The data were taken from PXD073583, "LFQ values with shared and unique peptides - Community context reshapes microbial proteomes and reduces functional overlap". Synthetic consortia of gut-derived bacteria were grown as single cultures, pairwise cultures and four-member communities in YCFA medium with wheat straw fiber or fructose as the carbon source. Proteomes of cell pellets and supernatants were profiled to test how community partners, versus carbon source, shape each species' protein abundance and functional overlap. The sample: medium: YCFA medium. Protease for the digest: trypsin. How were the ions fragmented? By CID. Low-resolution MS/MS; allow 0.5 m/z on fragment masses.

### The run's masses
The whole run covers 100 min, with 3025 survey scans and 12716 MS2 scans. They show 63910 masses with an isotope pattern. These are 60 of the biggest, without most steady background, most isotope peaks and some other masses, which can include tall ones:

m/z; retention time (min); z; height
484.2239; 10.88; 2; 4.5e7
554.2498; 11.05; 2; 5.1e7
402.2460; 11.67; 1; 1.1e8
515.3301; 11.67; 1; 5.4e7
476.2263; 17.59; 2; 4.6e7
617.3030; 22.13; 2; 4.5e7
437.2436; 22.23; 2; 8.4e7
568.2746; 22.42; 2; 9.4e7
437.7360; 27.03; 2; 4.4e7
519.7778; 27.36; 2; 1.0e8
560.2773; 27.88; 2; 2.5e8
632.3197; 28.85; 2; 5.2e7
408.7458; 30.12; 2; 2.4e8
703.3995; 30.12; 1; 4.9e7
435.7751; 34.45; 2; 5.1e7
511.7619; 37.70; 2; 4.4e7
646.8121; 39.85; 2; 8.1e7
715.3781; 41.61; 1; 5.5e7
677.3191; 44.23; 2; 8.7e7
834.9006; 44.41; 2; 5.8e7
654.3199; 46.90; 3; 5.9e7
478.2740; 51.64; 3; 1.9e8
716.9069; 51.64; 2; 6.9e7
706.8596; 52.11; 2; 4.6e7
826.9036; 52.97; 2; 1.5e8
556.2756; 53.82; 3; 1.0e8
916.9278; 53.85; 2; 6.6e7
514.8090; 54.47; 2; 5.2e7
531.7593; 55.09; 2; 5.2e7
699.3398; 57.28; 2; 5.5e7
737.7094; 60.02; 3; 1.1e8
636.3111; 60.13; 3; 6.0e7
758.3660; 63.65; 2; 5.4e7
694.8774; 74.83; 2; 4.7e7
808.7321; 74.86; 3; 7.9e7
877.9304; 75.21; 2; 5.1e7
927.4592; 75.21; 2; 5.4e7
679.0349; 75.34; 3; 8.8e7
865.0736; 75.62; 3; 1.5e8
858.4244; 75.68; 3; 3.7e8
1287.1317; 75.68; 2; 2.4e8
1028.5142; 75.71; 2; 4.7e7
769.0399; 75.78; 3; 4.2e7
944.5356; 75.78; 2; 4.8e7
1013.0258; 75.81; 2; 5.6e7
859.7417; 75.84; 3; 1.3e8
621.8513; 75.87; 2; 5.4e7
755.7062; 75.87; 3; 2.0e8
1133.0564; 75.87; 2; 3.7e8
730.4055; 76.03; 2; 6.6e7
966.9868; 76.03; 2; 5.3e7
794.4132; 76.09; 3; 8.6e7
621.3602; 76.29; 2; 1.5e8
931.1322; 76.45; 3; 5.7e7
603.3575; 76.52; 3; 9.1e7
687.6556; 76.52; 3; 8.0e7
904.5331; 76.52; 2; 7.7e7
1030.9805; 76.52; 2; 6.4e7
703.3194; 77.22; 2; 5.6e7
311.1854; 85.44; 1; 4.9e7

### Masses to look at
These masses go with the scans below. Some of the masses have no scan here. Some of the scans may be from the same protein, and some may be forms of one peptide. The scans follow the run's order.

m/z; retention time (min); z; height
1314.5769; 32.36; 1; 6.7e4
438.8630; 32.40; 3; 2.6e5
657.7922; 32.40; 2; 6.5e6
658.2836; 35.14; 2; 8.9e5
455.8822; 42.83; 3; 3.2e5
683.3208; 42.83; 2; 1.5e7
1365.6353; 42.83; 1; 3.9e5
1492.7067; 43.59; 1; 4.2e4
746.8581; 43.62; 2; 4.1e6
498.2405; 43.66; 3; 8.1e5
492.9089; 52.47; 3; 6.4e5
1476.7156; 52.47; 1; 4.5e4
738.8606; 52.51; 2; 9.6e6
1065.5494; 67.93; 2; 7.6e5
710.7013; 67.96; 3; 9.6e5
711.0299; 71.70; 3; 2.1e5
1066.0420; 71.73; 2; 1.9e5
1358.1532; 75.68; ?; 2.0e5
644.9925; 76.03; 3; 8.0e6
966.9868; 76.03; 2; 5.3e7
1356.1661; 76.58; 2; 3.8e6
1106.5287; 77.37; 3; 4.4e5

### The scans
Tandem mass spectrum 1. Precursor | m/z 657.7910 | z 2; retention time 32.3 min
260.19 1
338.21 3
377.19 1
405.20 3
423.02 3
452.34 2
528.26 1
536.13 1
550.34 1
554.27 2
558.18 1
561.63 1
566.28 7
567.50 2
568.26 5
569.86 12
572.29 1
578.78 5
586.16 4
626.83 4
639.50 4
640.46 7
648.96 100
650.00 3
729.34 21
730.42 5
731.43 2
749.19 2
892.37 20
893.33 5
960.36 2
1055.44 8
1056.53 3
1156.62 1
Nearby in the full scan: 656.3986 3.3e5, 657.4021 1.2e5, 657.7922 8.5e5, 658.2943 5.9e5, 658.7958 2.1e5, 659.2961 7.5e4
Proposed peptide: TGTYYYNNYR
Certainty: high
From: Lyzozyme M1 (1,4-beta-N-acetylmuramidase), GH25 family (SAMN02745229_03251, A0A1M6BYF4, Butyrivibrio fibrisolvens)
What each peak is: p-H2O 2+ (648.96), y5 (729.34), y6 (892.37), y8-H2O 2+ (569.86), y7 (1055.44), y4 (566.28), b5-H2O (568.26), y6 isotope (893.33), y5 isotope (730.42), y8 2+ (578.78), b5 (586.16), b4-H2O (405.20), y7 isotope (1056.53), y2 (338.21), b4 (423.02), y3 (452.34), b8-NH3 (960.36)

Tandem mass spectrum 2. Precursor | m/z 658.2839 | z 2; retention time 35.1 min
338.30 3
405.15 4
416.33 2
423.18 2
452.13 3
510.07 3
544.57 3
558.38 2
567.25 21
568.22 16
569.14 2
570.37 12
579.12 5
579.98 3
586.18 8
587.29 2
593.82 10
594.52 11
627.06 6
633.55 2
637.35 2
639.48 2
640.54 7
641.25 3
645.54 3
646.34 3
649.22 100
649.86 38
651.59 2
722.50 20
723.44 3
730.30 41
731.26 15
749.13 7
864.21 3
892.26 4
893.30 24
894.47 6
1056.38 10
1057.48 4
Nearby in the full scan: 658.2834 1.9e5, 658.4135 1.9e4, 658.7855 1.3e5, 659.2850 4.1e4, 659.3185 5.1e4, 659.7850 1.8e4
Compared with scan 1, the neutral mass is about 0.99 Da heavier. Shared peaks include that scan's b4, b5, y3 and y8 2+.
Proposed peptide: TGTYYYN[Deamidated]NYR
Certainty: fairly high
From: Lyzozyme M1 (1,4-beta-N-acetylmuramidase), GH25 family (SAMN02745229_03251, A0A1M6BYF4, Butyrivibrio fibrisolvens)
What each peak is: p-H2O 2+ (649.22), y5 (730.30), y6 (893.30), y4 (567.25), y8-H2O 2+ (570.37), y7 (1056.38), b5 (586.18), b6 (749.13), y6 isotope (894.47), y8 2+ (579.12), b4-H2O (405.15), y7 isotope (1057.48), y3 (452.13), b7 (864.21), b4 (423.18), b5 isotope (587.29)

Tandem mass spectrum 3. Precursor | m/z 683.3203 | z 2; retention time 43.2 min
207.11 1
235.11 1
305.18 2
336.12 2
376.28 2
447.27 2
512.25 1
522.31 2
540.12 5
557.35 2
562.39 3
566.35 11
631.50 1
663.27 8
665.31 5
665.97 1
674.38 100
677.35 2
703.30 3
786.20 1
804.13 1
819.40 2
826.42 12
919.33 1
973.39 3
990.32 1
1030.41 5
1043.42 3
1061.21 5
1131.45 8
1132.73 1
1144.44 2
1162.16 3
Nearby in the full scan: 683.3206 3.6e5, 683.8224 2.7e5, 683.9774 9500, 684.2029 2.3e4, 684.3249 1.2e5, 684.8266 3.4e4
Proposed peptide: AYTGFYTDAATGK
Certainty: high
From: Lyzozyme M1 (1,4-beta-N-acetylmuramidase), GH25 family (SAMN02745229_03251, A0A1M6BYF4, Butyrivibrio fibrisolvens)
What each peak is: p-H2O 2+ (674.38), y8 (826.42), y11 2+ (566.35), y11 (1131.45), y7 (663.27), y10 (1030.41), b10 (1061.21), b5 (540.12), y6 (562.39), b6 (703.30), y9 (973.39), b10-H2O (1043.42), b3 (336.12), y3 (305.18), y5 (447.27), b11-H2O (1144.44), b9 (990.32), b8 (919.33)

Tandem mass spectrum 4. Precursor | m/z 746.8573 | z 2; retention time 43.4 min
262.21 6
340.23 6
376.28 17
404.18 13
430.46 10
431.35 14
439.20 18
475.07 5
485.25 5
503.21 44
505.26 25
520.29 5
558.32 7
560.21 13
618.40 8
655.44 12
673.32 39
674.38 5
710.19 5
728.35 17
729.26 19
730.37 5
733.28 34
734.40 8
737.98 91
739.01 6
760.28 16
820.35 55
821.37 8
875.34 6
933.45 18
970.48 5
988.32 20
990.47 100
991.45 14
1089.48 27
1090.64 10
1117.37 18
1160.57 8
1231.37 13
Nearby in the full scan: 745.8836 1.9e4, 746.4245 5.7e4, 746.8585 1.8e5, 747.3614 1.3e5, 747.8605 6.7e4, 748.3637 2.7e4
Proposed peptide: GGM[Oxidation]AAVGLSDIENSR
Certainty: high
From: Lyzozyme M1 (1,4-beta-N-acetylmuramidase), GH25 family (SAMN02745229_03251, A0A1M6BYF4, Butyrivibrio fibrisolvens)
What each peak is: y9 (990.47), p-H2O 2+ (737.98), y7 (820.35), b6 (503.21), b8 (673.32), y6 (733.28), y10 (1089.48), y4 (505.26), b11 (988.32), y8 (933.45), b12 (1117.37), y3 (376.28), b9 (760.28), y9 isotope (991.45), b7 (560.21), b5 (404.18), b8-H2O (655.44), y10 isotope (1090.64), y5 (618.40), y7 isotope (821.37), y6 isotope (734.40), y11 (1160.57), b10 (875.34), y2 (262.21), b6-H2O (485.25), b11-H2O (970.48), b8 isotope (674.38), a6 (475.07)

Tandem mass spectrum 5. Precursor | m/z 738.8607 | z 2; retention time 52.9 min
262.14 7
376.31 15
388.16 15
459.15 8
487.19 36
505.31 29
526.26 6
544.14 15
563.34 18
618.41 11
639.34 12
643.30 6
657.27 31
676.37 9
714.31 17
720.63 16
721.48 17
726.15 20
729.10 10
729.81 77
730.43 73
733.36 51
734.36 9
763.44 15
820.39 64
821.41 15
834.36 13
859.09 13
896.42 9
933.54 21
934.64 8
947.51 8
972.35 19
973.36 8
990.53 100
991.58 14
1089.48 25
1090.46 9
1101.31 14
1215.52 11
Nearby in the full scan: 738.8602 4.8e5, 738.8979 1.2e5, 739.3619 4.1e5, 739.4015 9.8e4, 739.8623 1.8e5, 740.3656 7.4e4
Relative to scan 4, the neutral mass is about 15.99 Da lighter. The peaks in common include that scan's y3, y4, y5, y6, y7, y8, y9 and y10. Shifted by that mass: scan 4's b5 to 388.16, b6 to 487.19, b7 to 544.14, b8 to 657.27, b11 to 972.35.
Proposed peptide: GGMAAVGLSDIENSR
Certainty: high
From: Lyzozyme M1 (1,4-beta-N-acetylmuramidase), GH25 family (SAMN02745229_03251, A0A1M6BYF4, Butyrivibrio fibrisolvens)
What each peak is: y9 (990.53), p-H2O 2+ (729.81), y7 (820.39), y6 (733.36), b6 (487.19), b8 (657.27), y4 (505.31), y10 (1089.48), y8 (933.54), b11 (972.35), y3 (376.31), b7 (544.14), y7 isotope (821.41), b5 (388.16), y9 isotope (991.58), b12 (1101.31), b8-H2O (639.34), b13 (1215.52), y5 (618.41), y6 isotope (734.36), y10 isotope (1090.46), b11 isotope (973.36), a6 (459.15), y8 isotope (934.64), y2 (262.14), b7-H2O (526.26)

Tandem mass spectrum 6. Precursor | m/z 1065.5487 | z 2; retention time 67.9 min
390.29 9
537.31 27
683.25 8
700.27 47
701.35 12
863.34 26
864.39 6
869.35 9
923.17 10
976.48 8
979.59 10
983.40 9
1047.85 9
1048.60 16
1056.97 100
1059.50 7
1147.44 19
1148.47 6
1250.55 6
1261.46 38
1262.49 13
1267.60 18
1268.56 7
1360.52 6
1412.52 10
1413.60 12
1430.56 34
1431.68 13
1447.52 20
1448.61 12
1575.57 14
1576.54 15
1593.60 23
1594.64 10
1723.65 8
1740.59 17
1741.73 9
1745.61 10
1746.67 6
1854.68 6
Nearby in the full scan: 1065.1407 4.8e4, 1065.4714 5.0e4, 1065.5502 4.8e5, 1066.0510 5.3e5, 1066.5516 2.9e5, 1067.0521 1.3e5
Proposed peptide: TALVGLQSVNGNLYYFNEK
Certainty: high
From: Lyzozyme M1 (1,4-beta-N-acetylmuramidase), GH25 family (SAMN02745229_03251, A0A1M6BYF4, Butyrivibrio fibrisolvens)
What each peak is: y5 (700.27), y10 (1261.46), b14 (1430.56), y4 or b6-H2O (537.31), y6 (863.34), b15 (1593.60), y12 (1447.52), y9 (1147.44), b13 (1267.60), b16 (1740.59), b15-NH3 (1576.54), y13 (1575.57), b14 isotope (1431.68), y10 isotope (1262.49), y12 isotope (1448.61), b14-NH3 (1413.60), y5 isotope (701.35), y15 (1745.61), y16 2+ (923.17), y17 2+ (979.59), b14-H2O (1412.52), b15 isotope (1594.64), y3 (390.29), b16 isotope (1741.73), b9 (869.35), b10 (983.40), b7 (683.25), y7 (976.48), b16-NH3 (1723.65), b13 isotope (1268.56), y15 isotope (1746.67), y9 isotope (1148.47), b17 (1854.68), y11 (1360.52), b13-NH3 (1250.55), y6 isotope (864.39)

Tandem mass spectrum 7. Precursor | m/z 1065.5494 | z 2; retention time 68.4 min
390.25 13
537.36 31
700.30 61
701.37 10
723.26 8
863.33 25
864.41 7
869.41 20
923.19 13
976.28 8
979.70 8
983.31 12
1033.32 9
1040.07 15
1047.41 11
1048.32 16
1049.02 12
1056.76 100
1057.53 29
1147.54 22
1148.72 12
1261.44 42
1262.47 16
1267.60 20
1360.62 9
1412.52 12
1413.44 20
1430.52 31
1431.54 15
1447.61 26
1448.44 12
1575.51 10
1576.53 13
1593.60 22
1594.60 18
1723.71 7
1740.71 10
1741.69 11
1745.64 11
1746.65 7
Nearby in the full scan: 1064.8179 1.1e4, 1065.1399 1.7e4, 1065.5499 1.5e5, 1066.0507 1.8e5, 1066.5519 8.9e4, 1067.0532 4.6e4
Same precursor as scan 6. Recurring here: scan 6's y9, y10, y11, y12, y13, y15, y16 2+ and y17 2+.
Proposed peptide: TALVGLQSVNGNLYYFNEK
Certainty: high
From: Lyzozyme M1 (1,4-beta-N-acetylmuramidase), GH25 family (SAMN02745229_03251, A0A1M6BYF4, Butyrivibrio fibrisolvens)
What each peak is: p-H2O 2+ (1056.76), y5 (700.30), y10 (1261.44), b14 (1430.52), y4 or b6-H2O (537.36), y12 (1447.61), y6 (863.33), b15 (1593.60), y9 (1147.54), b9 (869.41), b13 (1267.60), b15 isotope (1594.60), y10 isotope (1262.47), b14 isotope (1431.54), y16 2+ (923.19), y3 (390.25), y9 isotope (1148.72), b10 (983.31), b14-H2O (1412.52), y12 isotope (1448.44), y15 (1745.64), b16 isotope (1741.69), y13 (1575.51), y5 isotope (701.37), b16 (1740.71), y11 (1360.62), y17 2+ (979.70), y7 (976.28), y6 isotope (864.41), y15 isotope (1746.65), b16-NH3 (1723.71)

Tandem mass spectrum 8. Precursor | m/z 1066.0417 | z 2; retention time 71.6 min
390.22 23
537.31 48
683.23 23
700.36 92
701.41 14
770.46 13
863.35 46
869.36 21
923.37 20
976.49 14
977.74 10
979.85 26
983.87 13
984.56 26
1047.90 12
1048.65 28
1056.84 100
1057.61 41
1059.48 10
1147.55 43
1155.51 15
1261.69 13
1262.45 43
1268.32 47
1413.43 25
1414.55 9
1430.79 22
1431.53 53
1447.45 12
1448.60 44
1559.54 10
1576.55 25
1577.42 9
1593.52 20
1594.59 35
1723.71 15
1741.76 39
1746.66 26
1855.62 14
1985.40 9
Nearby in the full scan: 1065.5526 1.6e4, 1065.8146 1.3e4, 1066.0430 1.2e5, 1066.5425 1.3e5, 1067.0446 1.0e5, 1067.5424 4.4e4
Compared with scan 7, the neutral mass is about 0.98 Da heavier. Recurring here: that scan's b9, y3, y5, y6, y7, y9, y16 2+ and y17 2+.
Proposed peptide: TALVGLQSVN[Deamidated]GNLYYFNEK
Certainty: high
From: Lyzozyme M1 (1,4-beta-N-acetylmuramidase), GH25 family (SAMN02745229_03251, A0A1M6BYF4, Butyrivibrio fibrisolvens)
What each peak is: p-H2O 2+ (1056.84), y5 (700.36), b14 (1431.53), y4 or b6-H2O (537.31), b13 (1268.32), y6 (863.35), y12 (1448.60), y10 (1262.45), y9 (1147.55), b16 (1741.76), b15 (1594.59), y17 2+ (979.85), y15 (1746.66), b10 (984.56), y13 (1576.55), b14-H2O (1413.43), b7 (683.23), y3 (390.22), b9 (869.36), y16 2+ (923.37), b12 (1155.51), b16-H2O (1723.71), y7 (976.49), y5 isotope (701.41), b17 (1855.62), b8 (770.46), y13-NH3 (1559.54), b14-H2O isotope (1414.55), y13 isotope (1577.42)

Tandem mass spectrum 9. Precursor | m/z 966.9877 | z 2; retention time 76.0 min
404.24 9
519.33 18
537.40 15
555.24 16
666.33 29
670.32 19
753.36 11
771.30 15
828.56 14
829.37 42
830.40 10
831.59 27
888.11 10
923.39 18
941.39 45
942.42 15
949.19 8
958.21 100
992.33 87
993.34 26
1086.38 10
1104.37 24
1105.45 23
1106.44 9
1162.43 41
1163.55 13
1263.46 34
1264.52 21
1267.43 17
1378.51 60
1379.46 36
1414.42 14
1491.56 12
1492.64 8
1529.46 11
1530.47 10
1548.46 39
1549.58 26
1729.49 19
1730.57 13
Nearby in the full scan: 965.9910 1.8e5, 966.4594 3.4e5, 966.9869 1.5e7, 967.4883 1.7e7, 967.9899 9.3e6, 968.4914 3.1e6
Proposed peptide: TGLLGLDTGIYYFDAEGK
Certainty: high
From: Lyzozyme M1 (1,4-beta-N-acetylmuramidase), GH25 family (SAMN02745229_03251, A0A1M6BYF4, Butyrivibrio fibrisolvens)
What each peak is: p-H2O 2+ (958.21), y8 (992.33), y12 (1378.51), b10 (941.39), y7 (829.37), y10 (1162.43), y14 (1548.46), y12 isotope (1379.46), y11 (1263.46), y6 (666.33), y15 2+ (831.59), y14 isotope (1549.58), y8 isotope (993.34), b11 (1104.37), y9 (1105.45), y11 isotope (1264.52), b7 (670.32), y5 (519.33), b10-H2O (923.39), b12 (1267.43), b6 (555.24), b10 isotope (942.42), b8 (771.30), y10 isotope (1163.55), y13 (1491.56), b8-H2O (753.36), y16 2+ (888.11), y7 isotope (830.40), y4 (404.24), y9 isotope (1106.44), y13 isotope (1492.64)

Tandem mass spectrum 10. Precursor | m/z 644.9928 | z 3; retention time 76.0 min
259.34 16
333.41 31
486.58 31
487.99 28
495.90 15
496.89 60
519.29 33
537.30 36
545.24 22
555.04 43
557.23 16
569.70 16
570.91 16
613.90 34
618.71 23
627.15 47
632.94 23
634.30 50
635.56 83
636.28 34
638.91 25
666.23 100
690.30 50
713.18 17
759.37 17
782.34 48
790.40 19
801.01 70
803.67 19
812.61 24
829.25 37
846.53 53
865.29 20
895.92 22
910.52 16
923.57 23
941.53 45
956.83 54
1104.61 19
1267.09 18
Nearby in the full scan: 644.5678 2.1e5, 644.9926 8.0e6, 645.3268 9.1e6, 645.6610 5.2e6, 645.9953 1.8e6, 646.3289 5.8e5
Same neutral mass as scan 9, in a different charge state and at about the same time. The peaks in common include scan 9's b10, b11, y5, y6 and y7.
Proposed peptide: TGLLGLDTGIYYFDAEGK
Certainty: fairly high
From: Lyzozyme M1 (1,4-beta-N-acetylmuramidase), GH25 family (SAMN02745229_03251, A0A1M6BYF4, Butyrivibrio fibrisolvens)
What each peak is: y6 (666.23), b15 2+ (801.01), y8 2+ (496.89), y12 2+ (690.30), b12 2+ (634.30), b10 (941.53), y7 (829.25), b6-H2O (537.30), y5 (519.29), p-H2O 3+ (638.91), b10-H2O (923.57), b16 2+ (865.29), b11 (1104.61)

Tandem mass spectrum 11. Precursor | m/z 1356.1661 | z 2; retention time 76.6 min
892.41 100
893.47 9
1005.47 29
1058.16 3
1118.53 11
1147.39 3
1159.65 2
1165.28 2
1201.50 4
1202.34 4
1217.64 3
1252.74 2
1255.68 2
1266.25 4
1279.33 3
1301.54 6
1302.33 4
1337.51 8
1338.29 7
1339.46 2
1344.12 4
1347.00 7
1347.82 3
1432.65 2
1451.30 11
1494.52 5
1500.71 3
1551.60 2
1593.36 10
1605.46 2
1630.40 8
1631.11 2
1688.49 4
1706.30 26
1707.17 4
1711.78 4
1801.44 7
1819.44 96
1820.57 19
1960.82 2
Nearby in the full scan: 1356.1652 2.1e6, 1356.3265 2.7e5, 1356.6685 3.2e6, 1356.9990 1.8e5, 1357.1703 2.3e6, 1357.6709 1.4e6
Proposed peptide: VDMDYLYTDYSQVIIPEGFLTTK
Certainty: low
From: Lyzozyme M1 (1,4-beta-N-acetylmuramidase), GH25 family (SAMN02745229_03251, A0A1M6BYF4, Butyrivibrio fibrisolvens), if the peptide is right
What each peak is: y8 (892.41), b15 (1819.44), y9 (1005.47), b15 isotope (1820.57), y10 (1118.53), b13 (1593.36), y8 isotope (893.47), p-H2O 2+ (1347.00), b12 (1494.52), b10 (1279.33), y11 (1217.64), y13 (1432.65)

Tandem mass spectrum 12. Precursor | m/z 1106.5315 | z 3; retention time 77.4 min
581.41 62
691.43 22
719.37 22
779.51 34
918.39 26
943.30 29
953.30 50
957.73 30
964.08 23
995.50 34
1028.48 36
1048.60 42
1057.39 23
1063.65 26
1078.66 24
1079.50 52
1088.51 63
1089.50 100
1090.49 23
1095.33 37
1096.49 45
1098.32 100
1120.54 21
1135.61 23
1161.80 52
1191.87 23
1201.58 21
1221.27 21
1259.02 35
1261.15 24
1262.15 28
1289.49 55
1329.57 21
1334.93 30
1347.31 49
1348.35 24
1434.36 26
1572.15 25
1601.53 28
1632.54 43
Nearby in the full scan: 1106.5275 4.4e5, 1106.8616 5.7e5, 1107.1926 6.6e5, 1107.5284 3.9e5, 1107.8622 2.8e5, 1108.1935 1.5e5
Proposed peptide: YFNDDYVMLTGLQSIGDNLYYLGADGIMR
Certainty: medium
From: Lyzozyme M1 (1,4-beta-N-acetylmuramidase), GH25 family (SAMN02745229_03251, A0A1M6BYF4, Butyrivibrio fibrisolvens), if the peptide is right
What each peak is: y20 2+ (1079.50), b9 or b20 2+ (1161.80), b8 (1048.60), y19 2+ (1028.48), y9 (995.50), y14 2+ (779.51), y17 2+ (943.30), b28 2+ (1572.15), y21 2+ (1135.61), y7 (719.37), y22 2+ (1201.58)

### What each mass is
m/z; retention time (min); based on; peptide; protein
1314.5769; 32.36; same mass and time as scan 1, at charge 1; TGTYYYNNYR; Lyzozyme M1 (1,4-beta-N-acetylmuramidase), GH25 family (A0A1M6BYF4)
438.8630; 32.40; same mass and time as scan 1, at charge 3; TGTYYYNNYR; Lyzozyme M1 (1,4-beta-N-acetylmuramidase), GH25 family (A0A1M6BYF4)
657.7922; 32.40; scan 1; TGTYYYNNYR; Lyzozyme M1 (1,4-beta-N-acetylmuramidase), GH25 family (A0A1M6BYF4)
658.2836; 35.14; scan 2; TGTYYYN[Deamidated]NYR; Lyzozyme M1 (1,4-beta-N-acetylmuramidase), GH25 family (A0A1M6BYF4)
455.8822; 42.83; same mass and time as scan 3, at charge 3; AYTGFYTDAATGK; Lyzozyme M1 (1,4-beta-N-acetylmuramidase), GH25 family (A0A1M6BYF4)
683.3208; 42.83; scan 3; AYTGFYTDAATGK; Lyzozyme M1 (1,4-beta-N-acetylmuramidase), GH25 family (A0A1M6BYF4)
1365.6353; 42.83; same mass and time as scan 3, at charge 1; AYTGFYTDAATGK; Lyzozyme M1 (1,4-beta-N-acetylmuramidase), GH25 family (A0A1M6BYF4)
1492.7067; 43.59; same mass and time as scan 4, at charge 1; GGM[Oxidation]AAVGLSDIENSR; Lyzozyme M1 (1,4-beta-N-acetylmuramidase), GH25 family (A0A1M6BYF4)
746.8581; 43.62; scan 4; GGM[Oxidation]AAVGLSDIENSR; Lyzozyme M1 (1,4-beta-N-acetylmuramidase), GH25 family (A0A1M6BYF4)
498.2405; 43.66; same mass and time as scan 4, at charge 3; GGM[Oxidation]AAVGLSDIENSR; Lyzozyme M1 (1,4-beta-N-acetylmuramidase), GH25 family (A0A1M6BYF4)
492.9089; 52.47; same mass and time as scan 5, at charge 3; GGMAAVGLSDIENSR; Lyzozyme M1 (1,4-beta-N-acetylmuramidase), GH25 family (A0A1M6BYF4)
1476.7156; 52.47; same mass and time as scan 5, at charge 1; GGMAAVGLSDIENSR; Lyzozyme M1 (1,4-beta-N-acetylmuramidase), GH25 family (A0A1M6BYF4)
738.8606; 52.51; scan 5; GGMAAVGLSDIENSR; Lyzozyme M1 (1,4-beta-N-acetylmuramidase), GH25 family (A0A1M6BYF4)
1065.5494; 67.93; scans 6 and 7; TALVGLQSVNGNLYYFNEK; Lyzozyme M1 (1,4-beta-N-acetylmuramidase), GH25 family (A0A1M6BYF4)
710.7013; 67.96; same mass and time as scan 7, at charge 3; TALVGLQSVNGNLYYFNEK; Lyzozyme M1 (1,4-beta-N-acetylmuramidase), GH25 family (A0A1M6BYF4)
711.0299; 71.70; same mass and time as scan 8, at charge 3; TALVGLQSVN[Deamidated]GNLYYFNEK; Lyzozyme M1 (1,4-beta-N-acetylmuramidase), GH25 family (A0A1M6BYF4)
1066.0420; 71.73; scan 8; TALVGLQSVN[Deamidated]GNLYYFNEK; Lyzozyme M1 (1,4-beta-N-acetylmuramidase), GH25 family (A0A1M6BYF4)
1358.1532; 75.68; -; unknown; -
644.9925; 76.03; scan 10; TGLLGLDTGIYYFDAEGK; Lyzozyme M1 (1,4-beta-N-acetylmuramidase), GH25 family (A0A1M6BYF4)
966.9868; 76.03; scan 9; TGLLGLDTGIYYFDAEGK; Lyzozyme M1 (1,4-beta-N-acetylmuramidase), GH25 family (A0A1M6BYF4)
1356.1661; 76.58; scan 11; VDMDYLYTDYSQVIIPEGFLTTK (uncertain); Lyzozyme M1 (1,4-beta-N-acetylmuramidase), GH25 family (A0A1M6BYF4), if the peptide is right
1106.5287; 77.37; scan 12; YFNDDYVMLTGLQSIGDNLYYLGADGIMR (uncertain); Lyzozyme M1 (1,4-beta-N-acetylmuramidase), GH25 family (A0A1M6BYF4), if the peptide is right

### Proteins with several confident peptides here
- Scans 1, 2, 3, 4, 5, 6, 7, 8, 9 and 10: 5 peptides of Lyzozyme M1 (1,4-beta-N-acetylmuramidase), GH25 family (SAMN02745229_03251, A0A1M6BYF4, Butyrivibrio fibrisolvens). These scans cover residues 238-247, 289-303, 375-405 and 415-433 of its 612 residues. Scans 11 and 12 may belong here too.